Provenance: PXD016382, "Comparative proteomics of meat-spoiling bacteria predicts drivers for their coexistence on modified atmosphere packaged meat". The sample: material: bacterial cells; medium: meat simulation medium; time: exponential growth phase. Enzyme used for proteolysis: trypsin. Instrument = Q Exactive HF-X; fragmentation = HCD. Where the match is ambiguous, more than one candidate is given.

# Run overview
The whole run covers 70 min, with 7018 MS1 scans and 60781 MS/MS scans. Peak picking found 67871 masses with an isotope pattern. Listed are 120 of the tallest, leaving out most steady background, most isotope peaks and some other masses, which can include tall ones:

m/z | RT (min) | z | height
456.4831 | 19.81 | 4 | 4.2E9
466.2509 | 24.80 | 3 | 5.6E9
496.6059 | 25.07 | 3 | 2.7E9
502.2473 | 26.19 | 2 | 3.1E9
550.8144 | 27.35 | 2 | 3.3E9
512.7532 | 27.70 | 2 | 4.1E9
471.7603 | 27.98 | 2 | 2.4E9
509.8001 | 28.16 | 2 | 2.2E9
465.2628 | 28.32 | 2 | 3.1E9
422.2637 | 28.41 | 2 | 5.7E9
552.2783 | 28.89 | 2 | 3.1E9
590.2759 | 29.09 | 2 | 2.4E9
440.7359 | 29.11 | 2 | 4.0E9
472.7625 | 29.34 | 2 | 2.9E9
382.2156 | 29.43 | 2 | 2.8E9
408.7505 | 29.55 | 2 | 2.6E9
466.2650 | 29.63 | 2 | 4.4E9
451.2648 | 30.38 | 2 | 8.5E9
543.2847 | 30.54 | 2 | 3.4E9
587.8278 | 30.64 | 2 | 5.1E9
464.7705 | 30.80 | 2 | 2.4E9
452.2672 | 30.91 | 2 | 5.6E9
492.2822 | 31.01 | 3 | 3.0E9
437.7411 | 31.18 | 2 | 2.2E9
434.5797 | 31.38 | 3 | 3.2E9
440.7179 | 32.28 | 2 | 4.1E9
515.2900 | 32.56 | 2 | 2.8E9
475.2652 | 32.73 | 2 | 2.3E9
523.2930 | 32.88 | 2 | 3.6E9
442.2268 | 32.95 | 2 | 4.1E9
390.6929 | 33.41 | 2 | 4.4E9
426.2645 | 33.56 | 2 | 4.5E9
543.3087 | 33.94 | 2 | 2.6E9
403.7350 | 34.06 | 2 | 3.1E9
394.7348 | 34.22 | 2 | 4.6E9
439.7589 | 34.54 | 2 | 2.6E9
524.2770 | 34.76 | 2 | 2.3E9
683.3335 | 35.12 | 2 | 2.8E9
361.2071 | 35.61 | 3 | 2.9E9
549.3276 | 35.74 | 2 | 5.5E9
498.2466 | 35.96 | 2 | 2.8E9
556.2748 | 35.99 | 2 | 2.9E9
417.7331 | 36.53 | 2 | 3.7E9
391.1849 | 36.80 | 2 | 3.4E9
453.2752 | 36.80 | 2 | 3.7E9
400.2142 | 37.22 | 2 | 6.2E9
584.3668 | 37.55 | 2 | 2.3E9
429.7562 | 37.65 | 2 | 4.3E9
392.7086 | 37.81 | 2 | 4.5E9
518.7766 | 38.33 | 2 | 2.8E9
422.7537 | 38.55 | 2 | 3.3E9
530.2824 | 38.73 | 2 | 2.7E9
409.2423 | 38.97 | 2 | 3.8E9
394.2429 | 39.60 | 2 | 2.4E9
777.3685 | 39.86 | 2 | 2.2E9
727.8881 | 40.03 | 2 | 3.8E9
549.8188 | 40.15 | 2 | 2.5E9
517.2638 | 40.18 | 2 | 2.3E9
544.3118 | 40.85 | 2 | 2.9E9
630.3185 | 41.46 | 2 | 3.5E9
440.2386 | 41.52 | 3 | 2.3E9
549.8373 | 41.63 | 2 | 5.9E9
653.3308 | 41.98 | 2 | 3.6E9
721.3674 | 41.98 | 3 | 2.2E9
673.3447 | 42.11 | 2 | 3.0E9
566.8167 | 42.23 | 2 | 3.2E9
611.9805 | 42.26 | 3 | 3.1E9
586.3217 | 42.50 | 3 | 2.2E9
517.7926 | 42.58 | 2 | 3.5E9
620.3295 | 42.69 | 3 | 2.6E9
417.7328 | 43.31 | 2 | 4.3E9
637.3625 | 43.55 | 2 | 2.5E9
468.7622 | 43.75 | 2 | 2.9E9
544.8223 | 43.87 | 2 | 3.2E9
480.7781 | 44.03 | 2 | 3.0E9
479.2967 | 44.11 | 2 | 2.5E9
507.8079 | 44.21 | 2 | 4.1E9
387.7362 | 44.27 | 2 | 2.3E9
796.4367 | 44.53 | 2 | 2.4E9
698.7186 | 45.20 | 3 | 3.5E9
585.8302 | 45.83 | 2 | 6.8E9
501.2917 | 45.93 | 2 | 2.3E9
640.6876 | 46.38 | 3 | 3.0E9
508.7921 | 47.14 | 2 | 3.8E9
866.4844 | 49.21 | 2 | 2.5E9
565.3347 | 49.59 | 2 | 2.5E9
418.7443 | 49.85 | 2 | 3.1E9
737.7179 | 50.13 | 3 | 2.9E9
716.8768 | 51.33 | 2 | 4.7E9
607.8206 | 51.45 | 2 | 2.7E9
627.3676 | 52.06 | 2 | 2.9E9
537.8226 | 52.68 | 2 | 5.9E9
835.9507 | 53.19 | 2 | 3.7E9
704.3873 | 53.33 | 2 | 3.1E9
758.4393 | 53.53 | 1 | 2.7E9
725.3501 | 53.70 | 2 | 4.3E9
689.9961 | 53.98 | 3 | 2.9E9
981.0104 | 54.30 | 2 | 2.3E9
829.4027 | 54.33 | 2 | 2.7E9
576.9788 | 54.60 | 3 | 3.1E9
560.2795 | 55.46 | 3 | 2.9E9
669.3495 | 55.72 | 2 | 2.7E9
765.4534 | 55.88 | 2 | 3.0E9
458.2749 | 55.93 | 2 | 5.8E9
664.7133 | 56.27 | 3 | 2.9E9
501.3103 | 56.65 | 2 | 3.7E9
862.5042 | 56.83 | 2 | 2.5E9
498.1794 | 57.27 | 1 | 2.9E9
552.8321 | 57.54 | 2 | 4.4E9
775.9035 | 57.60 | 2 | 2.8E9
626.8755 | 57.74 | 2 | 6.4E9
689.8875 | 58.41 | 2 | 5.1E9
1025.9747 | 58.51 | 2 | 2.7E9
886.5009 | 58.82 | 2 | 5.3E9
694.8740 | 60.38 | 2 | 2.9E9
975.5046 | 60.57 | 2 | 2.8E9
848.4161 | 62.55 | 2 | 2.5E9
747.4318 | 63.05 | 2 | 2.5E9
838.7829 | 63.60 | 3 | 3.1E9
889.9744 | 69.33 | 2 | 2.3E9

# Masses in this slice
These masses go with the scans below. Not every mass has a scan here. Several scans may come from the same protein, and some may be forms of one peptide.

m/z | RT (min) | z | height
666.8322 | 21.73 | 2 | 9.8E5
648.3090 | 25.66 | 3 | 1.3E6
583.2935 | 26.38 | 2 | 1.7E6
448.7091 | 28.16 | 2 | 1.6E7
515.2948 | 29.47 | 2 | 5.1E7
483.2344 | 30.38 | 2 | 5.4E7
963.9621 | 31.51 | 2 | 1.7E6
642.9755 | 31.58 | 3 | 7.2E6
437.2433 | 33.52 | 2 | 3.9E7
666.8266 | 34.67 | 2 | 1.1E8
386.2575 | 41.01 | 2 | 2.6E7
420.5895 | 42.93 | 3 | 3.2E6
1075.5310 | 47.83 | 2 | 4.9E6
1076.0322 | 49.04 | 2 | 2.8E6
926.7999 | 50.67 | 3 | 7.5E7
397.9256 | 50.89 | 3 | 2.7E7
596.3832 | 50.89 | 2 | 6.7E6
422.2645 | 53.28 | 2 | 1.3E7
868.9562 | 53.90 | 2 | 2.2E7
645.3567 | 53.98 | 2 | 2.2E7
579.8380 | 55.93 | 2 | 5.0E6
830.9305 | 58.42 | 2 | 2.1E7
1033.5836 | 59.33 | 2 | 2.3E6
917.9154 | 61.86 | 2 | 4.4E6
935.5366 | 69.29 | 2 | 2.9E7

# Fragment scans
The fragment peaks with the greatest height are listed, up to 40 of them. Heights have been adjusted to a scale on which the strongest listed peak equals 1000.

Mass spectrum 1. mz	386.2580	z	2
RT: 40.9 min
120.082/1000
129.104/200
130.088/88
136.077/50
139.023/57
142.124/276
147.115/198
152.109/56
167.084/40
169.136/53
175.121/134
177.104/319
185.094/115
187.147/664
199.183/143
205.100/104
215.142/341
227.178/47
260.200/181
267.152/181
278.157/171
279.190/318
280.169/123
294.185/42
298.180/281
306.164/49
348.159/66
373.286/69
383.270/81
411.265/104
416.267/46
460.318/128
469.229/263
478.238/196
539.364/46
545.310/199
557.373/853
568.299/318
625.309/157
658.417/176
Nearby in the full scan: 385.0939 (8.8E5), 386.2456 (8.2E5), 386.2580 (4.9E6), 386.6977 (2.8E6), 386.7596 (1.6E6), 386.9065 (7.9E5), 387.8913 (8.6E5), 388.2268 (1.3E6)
Leading candidate: ITPSILK
Conf.: high
From: Polyprenyl synthetase family protein (KII88_06935, A0AB35G090)
Fragment annotation:
120.082/1000 ?
129.104/200 y1-18
130.088/88 y1-17
136.077/50 ?
139.023/57 ?
142.124/276 ?
147.115/198 y1
152.109/56 ?
167.084/40 ?
169.136/53 ?
175.121/134 ?
177.104/319 ?
185.094/115 ?
187.147/664 a2
199.183/143 ?
205.100/104 ?
215.142/341 b2
227.178/47 ?
260.200/181 y2
267.152/181 ?
278.157/171 ?
279.190/318 y5^2+
280.169/123 int PSI-18
294.185/42 b3-18
298.180/281 int PSI
306.164/49 ?
348.159/66 ?
373.286/69 y3
383.270/81 ?
411.265/104 int PSIL
416.267/46 ?
460.318/128 y4
469.229/263 ?
478.238/196 ?
539.364/46 y5-18
545.310/199 ?
557.373/853 y5
568.299/318 ?
625.309/157 ?
658.417/176 y6

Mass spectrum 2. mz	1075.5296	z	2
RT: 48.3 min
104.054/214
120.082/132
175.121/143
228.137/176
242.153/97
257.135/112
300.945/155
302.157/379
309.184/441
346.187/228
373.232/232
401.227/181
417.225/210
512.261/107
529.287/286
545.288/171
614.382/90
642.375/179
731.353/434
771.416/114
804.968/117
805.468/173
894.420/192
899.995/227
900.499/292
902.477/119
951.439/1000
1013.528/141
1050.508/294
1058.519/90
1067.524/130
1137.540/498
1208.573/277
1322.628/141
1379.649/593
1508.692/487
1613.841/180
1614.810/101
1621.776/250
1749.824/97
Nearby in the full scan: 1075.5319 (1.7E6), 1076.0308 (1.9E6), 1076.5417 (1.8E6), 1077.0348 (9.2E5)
Leading candidate: LGMVQLEGNASVGYGEQAGNR
Conf.: high
From: ATP-dependent zinc metalloprotease FtsH (ftsH, A0AB35G1V3)
Fragment annotation:
104.054/214 imm. M
120.082/132 ?
175.121/143 y1
228.137/176 int VQ
242.153/97 int QL
257.135/112 ?
300.945/155 ?
302.157/379 b3
309.184/441 ?
346.187/228 y3
373.232/232 a4
401.227/181 b4
417.225/210 y4
512.261/107 b5-17
529.287/286 b5
545.288/171 y5
614.382/90 ?
642.375/179 b6
731.353/434 y7
771.416/114 b7
804.968/117 ?
805.468/173 ?
894.420/192 y8
899.995/227 ?
900.499/292 ?
902.477/119 ?
951.439/1000 y9
1013.528/141 b10
1050.508/294 y10
1058.519/90 ?
1067.524/130 ?
1137.540/498 y11
1208.573/277 y12
1322.628/141 y13
1379.649/593 y14
1508.692/487 y15
1613.841/180 ?
1614.810/101 ?
1621.776/250 y16
1749.824/97 y17

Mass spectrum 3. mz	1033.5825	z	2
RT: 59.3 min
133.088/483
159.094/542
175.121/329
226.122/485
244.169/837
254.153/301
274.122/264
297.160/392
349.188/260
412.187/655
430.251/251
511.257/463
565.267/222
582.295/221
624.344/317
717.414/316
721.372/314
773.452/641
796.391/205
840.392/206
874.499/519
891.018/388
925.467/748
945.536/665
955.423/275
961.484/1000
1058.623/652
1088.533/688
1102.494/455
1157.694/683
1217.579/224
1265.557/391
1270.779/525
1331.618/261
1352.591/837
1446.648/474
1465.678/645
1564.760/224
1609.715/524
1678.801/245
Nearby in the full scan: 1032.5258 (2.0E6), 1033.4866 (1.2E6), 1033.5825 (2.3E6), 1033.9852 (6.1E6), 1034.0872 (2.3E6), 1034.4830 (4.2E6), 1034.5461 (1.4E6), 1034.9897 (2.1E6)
Leading candidate: DVAPQADVIVLATPVTSIEK
Conf.: fairly high
From: Prephenate dehydrogenase/arogenate dehydrogenase family protein (KII88_07770, A0AB35G0V2)
Fragment annotation:
133.088/483 ?
159.094/542 ?
175.121/329 ?
226.122/485 ?
244.169/837 ?
254.153/301 ?
274.122/264 ?
297.160/392 int APQ
349.188/260 ?
412.187/655 int PQAD
430.251/251 ?
511.257/463 b5
565.267/222 b6-17
582.295/221 b6
624.344/317 int PQADVI
717.414/316 ?
721.372/314 ?
773.452/641 y7
796.391/205 b8
840.392/206 ?
874.499/519 y8
891.018/388 y17^2+
925.467/748 ?
945.536/665 y9
955.423/275 ?
961.484/1000 ?
1058.623/652 y10
1088.533/688 ?
1102.494/455 ?
1157.694/683 y11
1217.579/224 ?
1265.557/391 ?
1270.779/525 y12
1331.618/261 ?
1352.591/837 ?
1446.648/474 ?
1465.678/645 ?
1564.760/224 ?
1609.715/524 ?
1678.801/245 ?
Further peaks fit a co-eluting peptide: ISAWYDNEYGFTSNMIR, 2+, precursor 1033.98. Ions: y1 175.121, y6 721.372, y8 925.467, y9 1088.533, y10 1217.579, y11 1331.618, y12 1446.648, y13 1609.715

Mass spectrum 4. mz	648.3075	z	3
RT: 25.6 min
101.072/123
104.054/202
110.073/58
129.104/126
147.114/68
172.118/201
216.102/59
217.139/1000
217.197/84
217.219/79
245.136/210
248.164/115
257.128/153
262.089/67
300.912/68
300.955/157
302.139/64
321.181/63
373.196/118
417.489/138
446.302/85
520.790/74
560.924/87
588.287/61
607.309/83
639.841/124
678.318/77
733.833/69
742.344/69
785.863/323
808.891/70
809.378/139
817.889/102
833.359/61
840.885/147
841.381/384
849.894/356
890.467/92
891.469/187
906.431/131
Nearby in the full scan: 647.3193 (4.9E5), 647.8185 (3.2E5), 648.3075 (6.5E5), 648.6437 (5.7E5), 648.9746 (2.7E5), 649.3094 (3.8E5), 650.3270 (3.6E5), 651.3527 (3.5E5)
Leading candidate: MIQSQSSNKEDNLM(+15.99)SSK
Conf.: fairly high
From: MFS transporter (KII88_07130, A0AB35G0L7)
Fragment annotation:
101.072/123 imm. Q
104.054/202 imm. M
110.073/58 ?
129.104/126 y1-18
147.114/68 y1
172.118/201 ?
216.102/59 int QS
217.139/1000 a2
217.197/84 ?
217.219/79 ?
245.136/210 b2
248.164/115 ?
257.128/153 ?
262.089/67 ?
300.912/68 ?
300.955/157 ?
302.139/64 ?
321.181/63 y3
373.196/118 b3
417.489/138 ?
446.302/85 ?
520.790/74 ?
560.924/87 ?
588.287/61 b5
607.309/83 ?
639.841/124 ?
678.318/77 y12^2+
733.833/69 y13-17^2+
742.344/69 y13^2+
785.863/323 y14^2+
808.891/70 ?
809.378/139 ?
817.889/102 y15-64^2+
833.359/61 ?
840.885/147 y15-18^2+
841.381/384 y15-17^2+
849.894/356 y15^2+
890.467/92 ?
891.469/187 ?
906.431/131 y16^2+

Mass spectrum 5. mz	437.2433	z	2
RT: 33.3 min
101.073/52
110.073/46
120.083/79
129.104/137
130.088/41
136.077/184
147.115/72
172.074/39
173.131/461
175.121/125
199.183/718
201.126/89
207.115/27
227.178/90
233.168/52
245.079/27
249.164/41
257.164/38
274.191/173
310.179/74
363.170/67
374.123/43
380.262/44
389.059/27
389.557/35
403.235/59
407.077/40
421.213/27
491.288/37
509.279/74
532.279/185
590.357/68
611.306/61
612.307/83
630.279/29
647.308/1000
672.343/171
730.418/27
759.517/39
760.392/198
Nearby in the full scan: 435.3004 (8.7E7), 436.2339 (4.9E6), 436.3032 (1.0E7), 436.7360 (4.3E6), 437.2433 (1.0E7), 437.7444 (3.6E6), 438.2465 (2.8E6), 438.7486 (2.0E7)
Leading candidate: LIDEEVR
Conf.: low
Other contenders: LLDEEVR [low]
From: ATP-dependent zinc metalloprotease FtsH (ftsH, A0AB35G1V3)
Fragment annotation (first sequence):
101.073/52 ?
110.073/46 ?
120.083/79 ?
129.104/137 ?
130.088/41 ?
136.077/184 ?
147.115/72 ?
172.074/39 ?
173.131/461 ?
175.121/125 y1
199.183/718 a2
201.126/89 ?
207.115/27 ?
227.178/90 b2
233.168/52 ?
245.079/27 int DE
249.164/41 ?
257.164/38 y2-17
274.191/173 y2
310.179/74 ?
363.170/67 ?
374.123/43 int DEE
380.262/44 ?
389.059/27 ?
389.557/35 ?
403.235/59 y3
407.077/40 ?
421.213/27 ?
491.288/37 ?
509.279/74 ?
532.279/185 y4
590.357/68 ?
611.306/61 ?
612.307/83 ?
630.279/29 y5-17
647.308/1000 y5
672.343/171 ?
730.418/27 ?
759.517/39 ?
760.392/198 y6

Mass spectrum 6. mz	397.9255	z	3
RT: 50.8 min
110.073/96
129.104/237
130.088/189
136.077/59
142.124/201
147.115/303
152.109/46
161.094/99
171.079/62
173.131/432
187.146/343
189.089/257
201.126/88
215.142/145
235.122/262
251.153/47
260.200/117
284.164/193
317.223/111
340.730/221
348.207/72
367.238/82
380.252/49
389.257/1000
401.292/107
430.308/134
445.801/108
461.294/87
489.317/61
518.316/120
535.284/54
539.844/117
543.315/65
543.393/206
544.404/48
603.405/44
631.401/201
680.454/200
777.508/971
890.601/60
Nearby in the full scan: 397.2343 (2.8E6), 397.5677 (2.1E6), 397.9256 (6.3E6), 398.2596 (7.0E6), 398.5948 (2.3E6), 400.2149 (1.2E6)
Leading candidate: ITSLPHLIGIK
Conf.: high
From: Polyprenyl synthetase family protein (KII88_06935, A0AB35G090)
Fragment annotation:
110.073/96 imm. H
129.104/237 y1-18
130.088/189 y1-17
136.077/59 ?
142.124/201 ?
147.115/303 y1
152.109/46 ?
161.094/99 int TS-28
171.079/62 int TS-18
173.131/432 int SL-28
187.146/343 a2
189.089/257 int TS
201.126/88 int SL
215.142/145 b2
235.122/262 int PH
251.153/47 int HL
260.200/117 y2
284.164/193 b3-18
317.223/111 y3
340.730/221 y6^2+
348.207/72 int LPH
367.238/82 ?
380.252/49 ?
389.257/1000 y7^2+
401.292/107 ?
430.308/134 y4
445.801/108 y8^2+
461.294/87 int LPHL
489.317/61 y9^2+
518.316/120 int PHLIG
535.284/54 ?
539.844/117 y10^2+
543.315/65 ?
543.393/206 y5
544.404/48 ?
603.405/44 ?
631.401/201 int PHLIGI
680.454/200 y6
777.508/971 y7
890.601/60 y8

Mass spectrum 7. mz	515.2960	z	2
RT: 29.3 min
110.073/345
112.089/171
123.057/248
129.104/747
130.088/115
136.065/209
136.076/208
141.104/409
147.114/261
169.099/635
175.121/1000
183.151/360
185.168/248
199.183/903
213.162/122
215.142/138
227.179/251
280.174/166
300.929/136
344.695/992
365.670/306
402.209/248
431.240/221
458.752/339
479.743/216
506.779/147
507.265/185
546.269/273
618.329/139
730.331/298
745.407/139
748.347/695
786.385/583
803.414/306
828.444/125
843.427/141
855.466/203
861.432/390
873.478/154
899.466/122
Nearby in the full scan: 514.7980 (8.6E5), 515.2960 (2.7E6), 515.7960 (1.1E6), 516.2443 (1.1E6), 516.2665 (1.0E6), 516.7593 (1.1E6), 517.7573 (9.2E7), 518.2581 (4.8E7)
Leading candidate: LIDEEVRR
Conf.: high
From: ATP-dependent zinc metalloprotease FtsH (ftsH, A0AB35G1V3)
Fragment annotation:
110.073/345 ?
112.089/171 imm. R-17
123.057/248 ?
129.104/747 ?
130.088/115 ?
136.065/209 ?
136.076/208 ?
141.104/409 ?
147.114/261 ?
169.099/635 ?
175.121/1000 y1
183.151/360 ?
185.168/248 ?
199.183/903 a2
213.162/122 ?
215.142/138 ?
227.179/251 b2
280.174/166 y4^2+
300.929/136 ?
344.695/992 y5^2+
365.670/306 ?
402.209/248 y6^2+
431.240/221 ?
458.752/339 y7^2+
479.743/216 ?
506.779/147 precursor-17^2+
507.265/185 ?
546.269/273 ?
618.329/139 ?
730.331/298 ?
745.407/139 ?
748.347/695 ?
786.385/583 y6-17
803.414/306 y6
828.444/125 ?
843.427/141 ?
855.466/203 b7
861.432/390 ?
873.478/154 ?
899.466/122 y7-17

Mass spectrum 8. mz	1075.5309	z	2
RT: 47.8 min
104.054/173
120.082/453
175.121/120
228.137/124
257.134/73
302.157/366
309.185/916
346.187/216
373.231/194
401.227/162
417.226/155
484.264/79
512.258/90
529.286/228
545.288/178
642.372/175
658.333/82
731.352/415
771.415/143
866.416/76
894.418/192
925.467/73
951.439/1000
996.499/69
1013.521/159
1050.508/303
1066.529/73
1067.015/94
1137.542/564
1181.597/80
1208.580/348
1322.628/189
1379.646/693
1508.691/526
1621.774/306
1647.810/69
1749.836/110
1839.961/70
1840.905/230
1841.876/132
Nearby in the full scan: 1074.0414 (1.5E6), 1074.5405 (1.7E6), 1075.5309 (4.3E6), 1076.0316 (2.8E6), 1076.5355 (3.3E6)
The same precursor as scan 2 and at about the same time. Shared peaks include scan 2's y10, y11, y12, y13, y14, y15, y16 and y17.
Leading candidate: LGMVQLEGNASVGYGEQAGNR
Conf.: high
From: ATP-dependent zinc metalloprotease FtsH (ftsH, A0AB35G1V3)
Fragment annotation:
104.054/173 imm. M
120.082/453 ?
175.121/120 y1
228.137/124 int VQ
257.134/73 ?
302.157/366 b3
309.185/916 ?
346.187/216 y3
373.231/194 a4
401.227/162 b4
417.226/155 y4
484.264/79 ?
512.258/90 b5-17
529.286/228 b5
545.288/178 y5
642.372/175 b6
658.333/82 ?
731.352/415 y7
771.415/143 b7
866.416/76 y17-18^2+
894.418/192 y8
925.467/73 ?
951.439/1000 y9
996.499/69 b10-17
1013.521/159 b10
1050.508/303 y10
1066.529/73 precursor-18^2+
1067.015/94 precursor-17^2+
1137.542/564 y11
1181.597/80 ?
1208.580/348 y12
1322.628/189 y13
1379.646/693 y14
1508.691/526 y15
1621.774/306 y16
1647.810/69 ?
1749.836/110 y17
1839.961/70 ?
1840.905/230 ?
1841.876/132 ?

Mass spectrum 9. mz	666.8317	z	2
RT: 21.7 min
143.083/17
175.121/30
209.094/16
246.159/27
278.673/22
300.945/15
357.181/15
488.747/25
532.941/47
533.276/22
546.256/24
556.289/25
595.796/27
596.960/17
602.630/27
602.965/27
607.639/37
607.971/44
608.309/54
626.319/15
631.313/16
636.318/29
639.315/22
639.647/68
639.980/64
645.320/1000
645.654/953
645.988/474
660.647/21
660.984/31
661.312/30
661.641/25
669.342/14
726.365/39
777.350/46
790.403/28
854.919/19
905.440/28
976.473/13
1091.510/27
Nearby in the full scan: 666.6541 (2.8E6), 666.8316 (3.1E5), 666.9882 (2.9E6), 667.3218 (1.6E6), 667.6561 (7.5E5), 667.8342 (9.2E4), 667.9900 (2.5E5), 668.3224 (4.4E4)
Leading candidate: AAVDAKDSEAEAR
Conf.: fairly high
From: ATP-dependent zinc metalloprotease FtsH (ftsH, A0AB35G1V3)
Fragment annotation:
143.083/17 b2
175.121/30 y1
209.094/16 ?
246.159/27 y2
278.673/22 ?
300.945/15 ?
357.181/15 b4
488.747/25 y9^2+
532.941/47 ?
533.276/22 ?
546.256/24 y10^2+
556.289/25 ?
595.796/27 y11^2+
596.960/17 ?
602.630/27 ?
602.965/27 ?
607.639/37 ?
607.971/44 ?
608.309/54 ?
626.319/15 ?
631.313/16 y12^2+
636.318/29 ?
639.315/22 ?
639.647/68 ?
639.980/64 ?
645.320/1000 ?
645.654/953 ?
645.988/474 ?
660.647/21 ?
660.984/31 ?
661.312/30 ?
661.641/25 ?
669.342/14 ?
726.365/39 ?
777.350/46 y7
790.403/28 ?
854.919/19 ?
905.440/28 y8
976.473/13 y9
1091.510/27 y10

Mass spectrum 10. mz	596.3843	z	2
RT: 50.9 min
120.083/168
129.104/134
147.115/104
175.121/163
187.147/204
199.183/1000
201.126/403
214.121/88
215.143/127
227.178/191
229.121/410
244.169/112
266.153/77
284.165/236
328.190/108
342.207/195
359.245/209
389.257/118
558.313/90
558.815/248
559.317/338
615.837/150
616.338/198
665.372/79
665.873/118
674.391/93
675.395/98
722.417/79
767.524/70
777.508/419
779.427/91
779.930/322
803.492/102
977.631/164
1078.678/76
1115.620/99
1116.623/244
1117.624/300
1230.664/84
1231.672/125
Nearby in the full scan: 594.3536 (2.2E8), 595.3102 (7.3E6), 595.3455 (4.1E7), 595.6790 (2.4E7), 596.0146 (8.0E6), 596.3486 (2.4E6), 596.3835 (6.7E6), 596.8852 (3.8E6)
Same neutral mass as scan 6, in a different charge state and at about the same time. The peaks in common include that scan's b2, y1, y7 and y7^2+.
Leading candidate: ITSLPHLIGIK
Conf.: fairly high
From: Polyprenyl synthetase family protein (KII88_06935, A0AB35G090)
Fragment annotation:
120.083/168 ?
129.104/134 y1-18
147.115/104 y1
175.121/163 ?
187.147/204 a2
199.183/1000 ?
201.126/403 ?
214.121/88 ?
215.143/127 b2
227.178/191 ?
229.121/410 ?
244.169/112 ?
266.153/77 ?
284.165/236 b3-18
328.190/108 ?
342.207/195 ?
359.245/209 ?
389.257/118 y7^2+
558.313/90 ?
558.815/248 ?
559.317/338 ?
615.837/150 ?
616.338/198 ?
665.372/79 ?
665.873/118 ?
674.391/93 ?
675.395/98 ?
722.417/79 ?
767.524/70 ?
777.508/419 y7
779.427/91 ?
779.930/322 ?
803.492/102 ?
977.631/164 y9
1078.678/76 y10
1115.620/99 ?
1116.623/244 ?
1117.624/300 ?
1230.664/84 ?
1231.672/125 ?
Further peaks fit a co-eluting peptide: LIDIVNPTDKTVDALR, 3+, precursor 595.01. Ions: y1 175.121, b2 227.178, b3 342.207, y3 359.245, y6 674.391, y10 1115.620

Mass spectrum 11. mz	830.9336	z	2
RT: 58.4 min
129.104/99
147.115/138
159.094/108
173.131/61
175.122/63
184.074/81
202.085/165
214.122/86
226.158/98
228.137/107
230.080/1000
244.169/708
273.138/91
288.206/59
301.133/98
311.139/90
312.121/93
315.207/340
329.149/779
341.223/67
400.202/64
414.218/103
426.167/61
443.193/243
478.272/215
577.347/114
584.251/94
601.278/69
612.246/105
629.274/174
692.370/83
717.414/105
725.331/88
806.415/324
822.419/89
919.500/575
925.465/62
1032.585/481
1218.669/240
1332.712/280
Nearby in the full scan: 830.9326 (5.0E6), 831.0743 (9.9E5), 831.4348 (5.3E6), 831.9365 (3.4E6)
Leading candidate: NDVNWLLNDVYAPK
Conf.: high
From: Polyprenyl synthetase family protein (KII88_06935, A0AB35G090)
Fragment annotation:
129.104/99 y1-18
147.115/138 y1
159.094/108 imm. W
173.131/61 ?
175.122/63 ?
184.074/81 ?
202.085/165 a2
214.122/86 int VN
226.158/98 y2-18
228.137/107 int LN
230.080/1000 b2
244.169/708 y2
273.138/91 int NW-28
288.206/59 ?
301.133/98 int NW
311.139/90 b3-18
312.121/93 b3-17
315.207/340 y3
329.149/779 b3
341.223/67 int LLN
400.202/64 int VNW
414.218/103 int NWL
426.167/61 b4-17
443.193/243 b4
478.272/215 y4
577.347/114 y5
584.251/94 ?
601.278/69 a5
612.246/105 b5-17
629.274/174 b5
692.370/83 y6
717.414/105 ?
725.331/88 b6-17
806.415/324 y7
822.419/89 precursor-17^2+
919.500/575 y8
925.465/62 ?
1032.585/481 y9
1218.669/240 y10
1332.712/280 y11

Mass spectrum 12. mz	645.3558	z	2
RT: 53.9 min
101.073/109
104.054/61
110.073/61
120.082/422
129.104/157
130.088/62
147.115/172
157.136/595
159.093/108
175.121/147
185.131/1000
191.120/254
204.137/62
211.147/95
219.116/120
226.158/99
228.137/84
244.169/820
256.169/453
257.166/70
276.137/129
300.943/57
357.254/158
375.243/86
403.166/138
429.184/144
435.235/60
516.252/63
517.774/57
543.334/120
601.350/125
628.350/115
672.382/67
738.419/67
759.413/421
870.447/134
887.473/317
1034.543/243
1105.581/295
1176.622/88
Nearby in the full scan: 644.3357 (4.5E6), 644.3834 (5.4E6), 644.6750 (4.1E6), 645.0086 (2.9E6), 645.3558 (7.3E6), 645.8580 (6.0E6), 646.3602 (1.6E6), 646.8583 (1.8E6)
Leading candidate: LAAFQSEWLPK
Conf.: high
From: Polyprenyl synthetase family protein (KII88_06935, A0AB35G090)
Fragment annotation:
101.073/109 imm. Q
104.054/61 ?
110.073/61 ?
120.082/422 imm. F
129.104/157 y1-18
130.088/62 y1-17
147.115/172 y1
157.136/595 a2
159.093/108 imm. W
175.121/147 ?
185.131/1000 b2
191.120/254 int AF-28
204.137/62 ?
211.147/95 int LP
219.116/120 int AF
226.158/99 y2-18
228.137/84 ?
244.169/820 y2
256.169/453 b3
257.166/70 ?
276.137/129 int FQ
300.943/57 ?
357.254/158 y3
375.243/86 ?
403.166/138 int SEW
429.184/144 ?
435.235/60 y7-18^2+
516.252/63 int SEWL
517.774/57 y8^2+
543.334/120 y4
601.350/125 ?
628.350/115 ?
672.382/67 y5
738.419/67 ?
759.413/421 y6
870.447/134 y7-17
887.473/317 y7
1034.543/243 y8
1105.581/295 y9
1176.622/88 y10

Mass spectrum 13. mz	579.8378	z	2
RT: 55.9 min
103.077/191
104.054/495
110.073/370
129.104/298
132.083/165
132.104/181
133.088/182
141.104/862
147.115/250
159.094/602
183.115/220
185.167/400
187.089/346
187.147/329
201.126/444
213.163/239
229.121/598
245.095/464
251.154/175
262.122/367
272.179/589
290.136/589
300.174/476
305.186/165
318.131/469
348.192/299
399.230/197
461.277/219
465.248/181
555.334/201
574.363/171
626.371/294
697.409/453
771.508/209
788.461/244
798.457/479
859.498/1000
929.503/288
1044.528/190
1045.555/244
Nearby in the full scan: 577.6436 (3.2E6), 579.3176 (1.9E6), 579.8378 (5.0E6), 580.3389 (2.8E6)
Leading candidate: LWADVLLSNK
Conf.: high
From: Prephenate dehydrogenase/arogenate dehydrogenase family protein (KII88_07770, A0AB35G0V2)
Fragment annotation:
103.077/191 ?
104.054/495 ?
110.073/370 ?
129.104/298 y1-18
132.083/165 ?
132.104/181 ?
133.088/182 ?
141.104/862 ?
147.115/250 y1
159.094/602 imm. W
183.115/220 ?
185.167/400 ?
187.089/346 ?
187.147/329 ?
201.126/444 ?
213.163/239 ?
229.121/598 ?
245.095/464 ?
251.154/175 ?
262.122/367 ?
272.179/589 a2
290.136/589 ?
300.174/476 b2
305.186/165 ?
318.131/469 ?
348.192/299 y3
399.230/197 int ADVL
461.277/219 y4
465.248/181 ?
555.334/201 ?
574.363/171 y5
626.371/294 ?
697.409/453 ?
771.508/209 ?
788.461/244 y7
798.457/479 ?
859.498/1000 y8
929.503/288 ?
1044.528/190 ?
1045.555/244 ?

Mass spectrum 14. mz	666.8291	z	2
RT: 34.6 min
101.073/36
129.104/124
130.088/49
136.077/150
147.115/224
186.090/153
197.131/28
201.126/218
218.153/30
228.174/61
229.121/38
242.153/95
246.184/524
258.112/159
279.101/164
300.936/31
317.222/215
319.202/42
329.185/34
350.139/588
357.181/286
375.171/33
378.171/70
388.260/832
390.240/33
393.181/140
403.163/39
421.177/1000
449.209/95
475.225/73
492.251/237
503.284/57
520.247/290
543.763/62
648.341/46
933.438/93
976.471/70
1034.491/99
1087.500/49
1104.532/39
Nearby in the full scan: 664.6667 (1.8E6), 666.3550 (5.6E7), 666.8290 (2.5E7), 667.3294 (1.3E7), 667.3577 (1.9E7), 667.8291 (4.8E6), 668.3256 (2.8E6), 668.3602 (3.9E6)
Leading candidate: DIQDNDELATAK
Conf.: high
From: ATP-dependent zinc metalloprotease FtsH (ftsH, A0AB35G1V3)
Fragment annotation:
101.073/36 imm. Q
129.104/124 y1-18
130.088/49 y1-17
136.077/150 ?
147.115/224 y1
186.090/153 ?
197.131/28 ?
201.126/218 a2
218.153/30 y2
228.174/61 ?
229.121/38 b2
242.153/95 ?
246.184/524 ?
258.112/159 ?
279.101/164 ?
300.936/31 ?
317.222/215 ?
319.202/42 y3
329.185/34 a3
350.139/588 ?
357.181/286 b3
375.171/33 ?
378.171/70 ?
388.260/832 ?
390.240/33 y4
393.181/140 ?
403.163/39 ?
421.177/1000 ?
449.209/95 ?
475.225/73 ?
492.251/237 ?
503.284/57 ?
520.247/290 ?
543.763/62 y10-18^2+
648.341/46 ?
933.438/93 ?
976.471/70 y9
1034.491/99 ?
1087.500/49 y10-17
1104.532/39 y10

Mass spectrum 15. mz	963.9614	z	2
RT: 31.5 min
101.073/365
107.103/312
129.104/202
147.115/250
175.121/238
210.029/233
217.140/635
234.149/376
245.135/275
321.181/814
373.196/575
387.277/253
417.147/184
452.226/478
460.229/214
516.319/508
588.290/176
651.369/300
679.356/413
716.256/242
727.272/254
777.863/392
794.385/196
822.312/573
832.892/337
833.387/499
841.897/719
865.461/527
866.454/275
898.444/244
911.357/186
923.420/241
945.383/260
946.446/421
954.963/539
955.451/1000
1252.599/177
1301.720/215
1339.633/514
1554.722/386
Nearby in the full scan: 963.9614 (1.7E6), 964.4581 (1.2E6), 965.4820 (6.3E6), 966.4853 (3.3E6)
Against scan 4, this peptide measures about 15.99 Da lighter. Recurring here: scan 4's b2, b3, b5, y1 and y3. Shifted by that mass, divided by the ion's charge: that scan's y14^2+ to 777.863, y15^2+ to 841.897, y16^2+ to 898.444.
Leading candidate: MIQSQSSNKEDNLMSSK
Conf.: high
From: MFS transporter (KII88_07130, A0AB35G0L7)
Fragment annotation:
101.073/365 imm. Q
107.103/312 ?
129.104/202 y1-18
147.115/250 y1
175.121/238 ?
210.029/233 ?
217.140/635 a2
234.149/376 y2
245.135/275 b2
321.181/814 y3
373.196/575 b3
387.277/253 ?
417.147/184 ?
452.226/478 y4
460.229/214 b4
516.319/508 ?
588.290/176 b5
651.369/300 ?
679.356/413 y6
716.256/242 ?
727.272/254 ?
777.863/392 y14^2+
794.385/196 y7
822.312/573 ?
832.892/337 y15-18^2+
833.387/499 y15-17^2+
841.897/719 y15^2+
865.461/527 ?
866.454/275 ?
898.444/244 y16^2+
911.357/186 ?
923.420/241 y8
945.383/260 ?
946.446/421 ?
954.963/539 precursor-18^2+
955.451/1000 precursor-17^2+
1252.599/177 y11
1301.720/215 ?
1339.633/514 y12
1554.722/386 y14

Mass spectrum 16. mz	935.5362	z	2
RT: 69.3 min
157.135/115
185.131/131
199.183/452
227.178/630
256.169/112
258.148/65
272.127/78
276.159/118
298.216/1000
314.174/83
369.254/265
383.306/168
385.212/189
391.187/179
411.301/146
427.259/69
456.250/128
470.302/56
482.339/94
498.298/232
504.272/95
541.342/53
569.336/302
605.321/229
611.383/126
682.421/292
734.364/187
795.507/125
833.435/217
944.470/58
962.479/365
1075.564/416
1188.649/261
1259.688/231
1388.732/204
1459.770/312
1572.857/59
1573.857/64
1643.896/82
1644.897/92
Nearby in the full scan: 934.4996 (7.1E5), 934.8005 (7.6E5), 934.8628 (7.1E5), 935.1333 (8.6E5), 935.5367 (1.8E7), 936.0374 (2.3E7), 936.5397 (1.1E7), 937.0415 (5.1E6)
Leading candidate: LIAIAEALLEVETLDEK
Conf.: high
From: ATP-dependent zinc metalloprotease FtsH (ftsH, A0AB35G1V3)
Fragment annotation:
157.135/115 int IA-28
185.131/131 int IA
199.183/452 a2
227.178/630 b2
256.169/112 int AIA
258.148/65 y2-18
272.127/78 int AEA
276.159/118 y2
298.216/1000 b3
314.174/83 int IAE
369.254/265 int IAIA
383.306/168 a4
385.212/189 int AIAE
391.187/179 y3
411.301/146 b4
427.259/69 int EALL
456.250/128 ?
470.302/56 ?
482.339/94 b5
498.298/232 ?
504.272/95 y4
541.342/53 ?
569.336/302 ?
605.321/229 y5
611.383/126 b6
682.421/292 b7
734.364/187 y6
795.507/125 b8
833.435/217 y7
944.470/58 y8-18
962.479/365 y8
1075.564/416 y9
1188.649/261 y10
1259.688/231 y11
1388.732/204 y12
1459.770/312 y13
1572.857/59 y14
1573.857/64 y14 isotope
1643.896/82 y15
1644.897/92 y15 isotope

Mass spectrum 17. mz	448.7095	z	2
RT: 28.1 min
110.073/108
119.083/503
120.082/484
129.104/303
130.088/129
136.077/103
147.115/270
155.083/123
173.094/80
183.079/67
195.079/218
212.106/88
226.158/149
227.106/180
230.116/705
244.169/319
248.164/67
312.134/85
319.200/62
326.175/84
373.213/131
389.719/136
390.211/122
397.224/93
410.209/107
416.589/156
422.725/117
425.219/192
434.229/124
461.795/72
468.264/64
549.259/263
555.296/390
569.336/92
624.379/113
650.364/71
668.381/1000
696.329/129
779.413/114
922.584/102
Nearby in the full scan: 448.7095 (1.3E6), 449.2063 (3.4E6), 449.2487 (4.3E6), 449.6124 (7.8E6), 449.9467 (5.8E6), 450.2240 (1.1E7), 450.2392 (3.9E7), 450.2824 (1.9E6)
Leading candidate: EAFDDATK
Conf.: high
From: ATP-dependent zinc metalloprotease FtsH (ftsH, A0AB35G1V3)
Fragment annotation:
110.073/108 ?
119.083/503 ?
120.082/484 imm. F
129.104/303 y1-18
130.088/129 y1-17
136.077/103 ?
147.115/270 y1
155.083/123 ?
173.094/80 a2
183.079/67 b2-18
195.079/218 ?
212.106/88 ?
226.158/149 ?
227.106/180 ?
230.116/705 ?
244.169/319 ?
248.164/67 y2
312.134/85 ?
319.200/62 y3
326.175/84 ?
373.213/131 ?
389.719/136 ?
390.211/122 ?
397.224/93 ?
410.209/107 ?
416.589/156 ?
422.725/117 ?
425.219/192 ?
434.229/124 y4
461.795/72 ?
468.264/64 ?
549.259/263 y5
555.296/390 ?
569.336/92 ?
624.379/113 ?
650.364/71 ?
668.381/1000 ?
696.329/129 y6
779.413/114 ?
922.584/102 ?

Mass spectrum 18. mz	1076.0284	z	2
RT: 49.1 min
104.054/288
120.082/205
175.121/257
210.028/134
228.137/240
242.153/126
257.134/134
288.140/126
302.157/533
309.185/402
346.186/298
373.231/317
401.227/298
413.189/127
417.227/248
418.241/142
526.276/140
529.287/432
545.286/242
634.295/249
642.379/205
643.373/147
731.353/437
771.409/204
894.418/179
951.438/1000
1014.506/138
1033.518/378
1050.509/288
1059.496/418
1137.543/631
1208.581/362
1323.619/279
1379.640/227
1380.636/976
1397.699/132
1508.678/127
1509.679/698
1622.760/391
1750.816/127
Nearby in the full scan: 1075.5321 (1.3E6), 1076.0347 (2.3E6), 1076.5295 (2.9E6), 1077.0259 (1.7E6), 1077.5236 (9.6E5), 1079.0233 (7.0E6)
Against scan 8, this peptide measures about 0.99 Da heavier. The peaks in common include that scan's y4, y5, y7, y8, y9, y10, y11 and y12. Moved by the same mass: scan 8's b10 to 1014.506, y13 to 1323.619, y14 to 1380.636, y15 to 1509.679, y16 to 1622.760.
Leading candidate: LGMVQLEGN(+0.98)ASVGYGEQAGNR
Conf.: high
From: ATP-dependent zinc metalloprotease FtsH (ftsH, A0AB35G1V3)
Fragment annotation:
104.054/288 imm. M
120.082/205 ?
175.121/257 y1
210.028/134 ?
228.137/240 int VQ
242.153/126 int QL
257.134/134 ?
288.140/126 int GMV
302.157/533 b3
309.185/402 ?
346.186/298 y3
373.231/317 a4
401.227/298 b4
413.189/127 ?
417.227/248 y4
418.241/142 ?
526.276/140 ?
529.287/432 b5
545.286/242 y5
634.295/249 ?
642.379/205 ?
643.373/147 ?
731.353/437 y7
771.409/204 b7
894.418/179 y8
951.438/1000 y9
1014.506/138 b10
1033.518/378 ?
1050.509/288 y10
1059.496/418 ?
1137.543/631 y11
1208.581/362 y12
1323.619/279 y13
1379.640/227 ?
1380.636/976 y14
1397.699/132 ?
1508.678/127 ?
1509.679/698 y15
1622.760/391 y16
1750.816/127 y17

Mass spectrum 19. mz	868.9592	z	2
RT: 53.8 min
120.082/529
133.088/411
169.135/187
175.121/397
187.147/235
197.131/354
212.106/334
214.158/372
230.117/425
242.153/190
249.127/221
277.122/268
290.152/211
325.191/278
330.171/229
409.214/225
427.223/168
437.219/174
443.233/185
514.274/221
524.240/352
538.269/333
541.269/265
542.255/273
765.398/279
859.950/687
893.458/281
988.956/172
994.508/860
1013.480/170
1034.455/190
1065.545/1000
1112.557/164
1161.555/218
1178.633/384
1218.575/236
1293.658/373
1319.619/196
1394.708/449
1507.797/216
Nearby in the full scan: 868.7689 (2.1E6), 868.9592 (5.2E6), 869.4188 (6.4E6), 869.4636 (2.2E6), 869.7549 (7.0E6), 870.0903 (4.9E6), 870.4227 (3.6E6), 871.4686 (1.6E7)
Leading candidate: QTLTDLATQNLTFDR
Conf.: high
From: Polyprenyl synthetase family protein (KII88_06935, A0AB35G090)
Fragment annotation:
120.082/529 imm. F
133.088/411 ?
169.135/187 ?
175.121/397 y1
187.147/235 ?
197.131/354 ?
212.106/334 b2-18
214.158/372 ?
230.117/425 b2
242.153/190 ?
249.127/221 int TF
277.122/268 ?
290.152/211 y2
325.191/278 b3-18
330.171/229 int LTD
409.214/225 ?
427.223/168 b4-17
437.219/174 y3
443.233/185 ?
514.274/221 ?
524.240/352 ?
538.269/333 y4
541.269/265 b5-18
542.255/273 b5-17
765.398/279 y6
859.950/687 precursor-18^2+
893.458/281 y7
988.956/172 ?
994.508/860 y8
1013.480/170 ?
1034.455/190 ?
1065.545/1000 y9
1112.557/164 ?
1161.555/218 ?
1178.633/384 y10
1218.575/236 ?
1293.658/373 y11
1319.619/196 ?
1394.708/449 y12
1507.797/216 y13

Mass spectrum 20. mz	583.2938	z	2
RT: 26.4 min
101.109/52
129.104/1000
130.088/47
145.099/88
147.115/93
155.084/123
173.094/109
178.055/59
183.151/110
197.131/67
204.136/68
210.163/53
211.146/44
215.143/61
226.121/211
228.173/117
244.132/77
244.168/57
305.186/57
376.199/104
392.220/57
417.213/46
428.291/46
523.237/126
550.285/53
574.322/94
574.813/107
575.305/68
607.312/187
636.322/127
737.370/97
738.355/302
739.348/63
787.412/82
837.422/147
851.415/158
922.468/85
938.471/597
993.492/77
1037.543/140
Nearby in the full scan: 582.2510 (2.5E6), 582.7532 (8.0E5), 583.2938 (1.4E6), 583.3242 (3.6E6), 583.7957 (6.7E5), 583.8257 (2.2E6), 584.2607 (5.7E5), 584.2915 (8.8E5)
Leading candidate: ATAANTLM(+15.99)GSGR
Conf.: high
From: MFS transporter (KII88_07130, A0AB35G0L7)
Fragment annotation:
101.109/52 ?
129.104/1000 ?
130.088/47 ?
145.099/88 a2
147.115/93 ?
155.084/123 b2-18
173.094/109 b2
178.055/59 ?
183.151/110 ?
197.131/67 ?
204.136/68 ?
210.163/53 ?
211.146/44 ?
215.143/61 ?
226.121/211 b3-18
228.173/117 ?
244.132/77 b3
244.168/57 ?
305.186/57 ?
376.199/104 y4
392.220/57 ?
417.213/46 ?
428.291/46 ?
523.237/126 y5
550.285/53 ?
574.322/94 ?
574.813/107 ?
575.305/68 ?
607.312/187 ?
636.322/127 y6
737.370/97 y7
738.355/302 ?
739.348/63 ?
787.412/82 y8-64
837.422/147 ?
851.415/158 y8
922.468/85 ?
938.471/597 ?
993.492/77 y10
1037.543/140 ?
Further peaks fit a co-eluting peptide: KVTVMGSASTGK, 2+, precursor 583.32. Ions: y1 147.115, y2 204.136, b2 228.173, y3 305.186, y4 392.220, b4 428.291, y7 607.312, y8 738.355, y9 837.422, y10 938.471, y11 1037.543

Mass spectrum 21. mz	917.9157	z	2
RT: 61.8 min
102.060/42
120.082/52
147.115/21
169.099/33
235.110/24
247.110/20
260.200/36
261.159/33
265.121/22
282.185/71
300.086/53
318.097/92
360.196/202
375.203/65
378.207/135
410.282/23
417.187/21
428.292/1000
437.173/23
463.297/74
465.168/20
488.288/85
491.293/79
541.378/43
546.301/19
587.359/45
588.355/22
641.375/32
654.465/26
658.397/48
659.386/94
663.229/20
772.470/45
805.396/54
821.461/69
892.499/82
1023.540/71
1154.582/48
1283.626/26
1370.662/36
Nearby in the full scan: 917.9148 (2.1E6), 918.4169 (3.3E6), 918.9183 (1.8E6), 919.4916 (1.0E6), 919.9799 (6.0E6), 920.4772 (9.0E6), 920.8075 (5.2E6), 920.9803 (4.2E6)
Leading candidate: DSDFSEMMAYAVLNGGK
Conf.: high
From: Polyprenyl synthetase family protein (KII88_06935, A0AB35G090)
Fragment annotation:
102.060/42 ?
120.082/52 imm. F
147.115/21 y1
169.099/33 ?
235.110/24 ?
247.110/20 ?
260.200/36 ?
261.159/33 y3
265.121/22 ?
282.185/71 ?
300.086/53 b3-18
318.097/92 b3
360.196/202 ?
375.203/65 y4
378.207/135 ?
410.282/23 ?
417.187/21 ?
428.292/1000 ?
437.173/23 a4
463.297/74 ?
465.168/20 b4
488.288/85 y5
491.293/79 ?
541.378/43 ?
546.301/19 ?
587.359/45 y6
588.355/22 ?
641.375/32 y7-17
654.465/26 ?
658.397/48 y7
659.386/94 ?
663.229/20 b6-18
772.470/45 ?
805.396/54 ?
821.461/69 y8
892.499/82 y9
1023.540/71 y10
1154.582/48 y11
1283.626/26 y12
1370.662/36 y13

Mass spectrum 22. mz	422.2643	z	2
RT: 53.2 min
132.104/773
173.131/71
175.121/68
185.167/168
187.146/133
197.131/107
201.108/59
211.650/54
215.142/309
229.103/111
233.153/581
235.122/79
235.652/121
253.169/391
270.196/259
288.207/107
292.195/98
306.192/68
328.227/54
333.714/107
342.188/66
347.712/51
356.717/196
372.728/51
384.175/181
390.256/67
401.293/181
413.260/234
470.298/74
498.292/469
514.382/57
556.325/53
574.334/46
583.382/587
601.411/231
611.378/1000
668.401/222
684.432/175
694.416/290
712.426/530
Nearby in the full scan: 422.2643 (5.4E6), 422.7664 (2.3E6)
Leading candidate: LRPMLTL
Conf.: fairly high
From: Polyprenyl synthetase family protein (KII88_06935, A0AB35G090)
Fragment annotation:
132.104/773 y1
173.131/71 ?
175.121/68 ?
185.167/168 ?
187.146/133 ?
197.131/107 ?
201.108/59 int PM-28
211.650/54 ?
215.142/309 y2-18
229.103/111 int PM
233.153/581 y2
235.122/79 ?
235.652/121 ?
253.169/391 b2-17
270.196/259 b2
288.207/107 ?
292.195/98 ?
306.192/68 b5^2+
328.227/54 y3-18
333.714/107 ?
342.188/66 int PML
347.712/51 b6-18^2+
356.717/196 b6^2+
372.728/51 ?
384.175/181 ?
390.256/67 ?
401.293/181 ?
413.260/234 precursor-18^2+
470.298/74 a4
498.292/469 b4
514.382/57 ?
556.325/53 y5-18
574.334/46 y5
583.382/587 a5
601.411/231 ?
611.378/1000 b5
668.401/222 ?
684.432/175 a6
694.416/290 b6-18
712.426/530 b6

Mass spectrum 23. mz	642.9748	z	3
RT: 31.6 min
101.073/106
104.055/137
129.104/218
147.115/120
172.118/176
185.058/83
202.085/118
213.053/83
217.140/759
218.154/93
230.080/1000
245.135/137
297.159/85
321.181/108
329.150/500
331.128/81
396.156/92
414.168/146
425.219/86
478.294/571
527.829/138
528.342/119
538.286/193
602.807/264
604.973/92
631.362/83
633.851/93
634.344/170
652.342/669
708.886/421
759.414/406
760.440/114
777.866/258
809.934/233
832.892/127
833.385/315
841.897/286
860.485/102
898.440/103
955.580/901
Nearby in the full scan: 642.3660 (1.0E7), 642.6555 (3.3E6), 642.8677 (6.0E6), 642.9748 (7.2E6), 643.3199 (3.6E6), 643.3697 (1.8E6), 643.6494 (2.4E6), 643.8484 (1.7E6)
Same neutral mass as scan 15, in a different charge state and at about the same time. The peaks in common include that scan's b2, y1, y3, y14^2+, y15^2+ and y16^2+.
Leading candidate: MIQSQSSNKEDNLMSSK
Conf.: fairly high
From: MFS transporter (KII88_07130, A0AB35G0L7)
Fragment annotation:
101.073/106 imm. Q
104.055/137 imm. M
129.104/218 y1-18
147.115/120 y1
172.118/176 ?
185.058/83 ?
202.085/118 ?
213.053/83 ?
217.140/759 a2
218.154/93 ?
230.080/1000 ?
245.135/137 b2
297.159/85 ?
321.181/108 y3
329.150/500 ?
331.128/81 ?
396.156/92 ?
414.168/146 ?
425.219/86 ?
478.294/571 ?
527.829/138 ?
528.342/119 ?
538.286/193 ?
602.807/264 ?
604.973/92 ?
631.362/83 ?
633.851/93 ?
634.344/170 ?
652.342/669 ?
708.886/421 ?
759.414/406 ?
760.440/114 ?
777.866/258 y14^2+
809.934/233 ?
832.892/127 y15-18^2+
833.385/315 y15-17^2+
841.897/286 y15^2+
860.485/102 ?
898.440/103 y16^2+
955.580/901 ?

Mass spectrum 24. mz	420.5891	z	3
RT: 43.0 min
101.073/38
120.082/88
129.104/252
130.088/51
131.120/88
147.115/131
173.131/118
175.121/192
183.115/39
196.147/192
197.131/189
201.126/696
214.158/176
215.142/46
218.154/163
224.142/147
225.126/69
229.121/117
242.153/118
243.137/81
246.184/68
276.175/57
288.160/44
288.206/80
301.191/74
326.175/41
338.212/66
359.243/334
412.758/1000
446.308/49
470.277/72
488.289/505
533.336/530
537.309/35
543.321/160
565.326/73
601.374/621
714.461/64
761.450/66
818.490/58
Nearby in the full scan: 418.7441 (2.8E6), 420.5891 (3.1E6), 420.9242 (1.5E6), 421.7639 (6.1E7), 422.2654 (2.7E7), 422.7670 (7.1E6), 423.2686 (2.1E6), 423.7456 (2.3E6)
Leading candidate: LQTVFKPLDAK
Conf.: high
From: Prephenate dehydrogenase/arogenate dehydrogenase family protein (KII88_07770, A0AB35G0V2)
Fragment annotation:
101.073/38 imm. Q
120.082/88 imm. F
129.104/252 y1-18
130.088/51 y1-17
131.120/88 ?
147.115/131 y1
173.131/118 ?
175.121/192 ?
183.115/39 ?
196.147/192 ?
197.131/189 ?
201.126/696 y2-17
214.158/176 a2
215.142/46 ?
218.154/163 y2
224.142/147 b2-18
225.126/69 b2-17
229.121/117 ?
242.153/118 b2
243.137/81 ?
246.184/68 ?
276.175/57 ?
288.160/44 ?
288.206/80 ?
301.191/74 ?
326.175/41 b3-17
338.212/66 ?
359.243/334 ?
412.758/1000 ?
446.308/49 ?
470.277/72 ?
488.289/505 ?
533.336/530 ?
537.309/35 ?
543.321/160 y5
565.326/73 y10-17^2+
601.374/621 ?
714.461/64 ?
761.450/66 ?
818.490/58 y7

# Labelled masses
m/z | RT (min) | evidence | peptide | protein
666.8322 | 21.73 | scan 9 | AAVDAKDSEAEAR | ftsH
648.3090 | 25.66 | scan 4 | MIQSQSSNKEDNLM(+15.99)SSK | MFS transporter (A0AB35G0L7)
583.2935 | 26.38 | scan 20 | ATAANTLM(+15.99)GSGR | MFS transporter (A0AB35G0L7)
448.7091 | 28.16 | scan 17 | EAFDDATK | ftsH
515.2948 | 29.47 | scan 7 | LIDEEVRR | ftsH
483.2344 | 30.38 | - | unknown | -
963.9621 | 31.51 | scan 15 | MIQSQSSNKEDNLMSSK | MFS transporter (A0AB35G0L7)
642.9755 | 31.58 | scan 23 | MIQSQSSNKEDNLMSSK | MFS transporter (A0AB35G0L7)
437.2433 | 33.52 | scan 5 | LIDEEVR (I or L uncertain) | ftsH
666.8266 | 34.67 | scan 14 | DIQDNDELATAK | ftsH
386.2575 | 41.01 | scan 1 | ITPSILK | Polyprenyl synthetase family protein (A0AB35G090)
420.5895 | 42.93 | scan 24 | LQTVFKPLDAK | Prephenate dehydrogenase/arogenate dehydrogenase family protein (A0AB35G0V2)
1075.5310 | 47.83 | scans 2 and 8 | LGMVQLEGNASVGYGEQAGNR | ftsH
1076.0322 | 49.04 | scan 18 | LGMVQLEGN(+0.98)ASVGYGEQAGNR | ftsH
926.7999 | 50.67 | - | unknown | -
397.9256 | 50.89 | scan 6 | ITSLPHLIGIK | Polyprenyl synthetase family protein (A0AB35G090)
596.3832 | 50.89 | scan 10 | ITSLPHLIGIK | Polyprenyl synthetase family protein (A0AB35G090)
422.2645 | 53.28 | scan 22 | LRPMLTL | Polyprenyl synthetase family protein (A0AB35G090)
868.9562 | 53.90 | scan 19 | QTLTDLATQNLTFDR | Polyprenyl synthetase family protein (A0AB35G090)
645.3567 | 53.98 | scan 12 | LAAFQSEWLPK | Polyprenyl synthetase family protein (A0AB35G090)
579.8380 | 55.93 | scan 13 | LWADVLLSNK | Prephenate dehydrogenase/arogenate dehydrogenase family protein (A0AB35G0V2)
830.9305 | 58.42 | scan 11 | NDVNWLLNDVYAPK | Polyprenyl synthetase family protein (A0AB35G090)
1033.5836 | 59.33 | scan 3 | DVAPQADVIVLATPVTSIEK | Prephenate dehydrogenase/arogenate dehydrogenase family protein (A0AB35G0V2)
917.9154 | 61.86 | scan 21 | DSDFSEMMAYAVLNGGK | Polyprenyl synthetase family protein (A0AB35G090)
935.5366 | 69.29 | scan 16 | LIAIAEALLEVETLDEK | ftsH

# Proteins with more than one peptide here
- Scans 1, 6, 10, 11, 12, 19, 21 and 22: 7 peptides of Polyprenyl synthetase family protein (KII88_06935, A0AB35G090). These scans cover residues 4-14, 29-45, 47-53, 63-69, 177-190, 254-264 and 279-293 of its 307 residues.
- Scans 2, 5, 7, 8, 9, 14, 16, 17 and 18: 7 peptides of ATP-dependent zinc metalloprotease FtsH (ftsH, A0AB35G1V3). These scans cover residues 546-566, 575-582, 586-593, 602-618, 633-644 and 651-663 of its 694 residues.
- Scans 3, 13 and 24: 3 peptides of Prephenate dehydrogenase/arogenate dehydrogenase family protein (KII88_07770, A0AB35G0V2). These scans cover residues 56-75, 156-166 and 228-237 of its 280 residues.
- Scans 4, 15, 20 and 23: 2 peptides of MFS transporter (KII88_07130, A0AB35G0L7). These scans cover residues 1-17 and 359-370 of its 426 residues.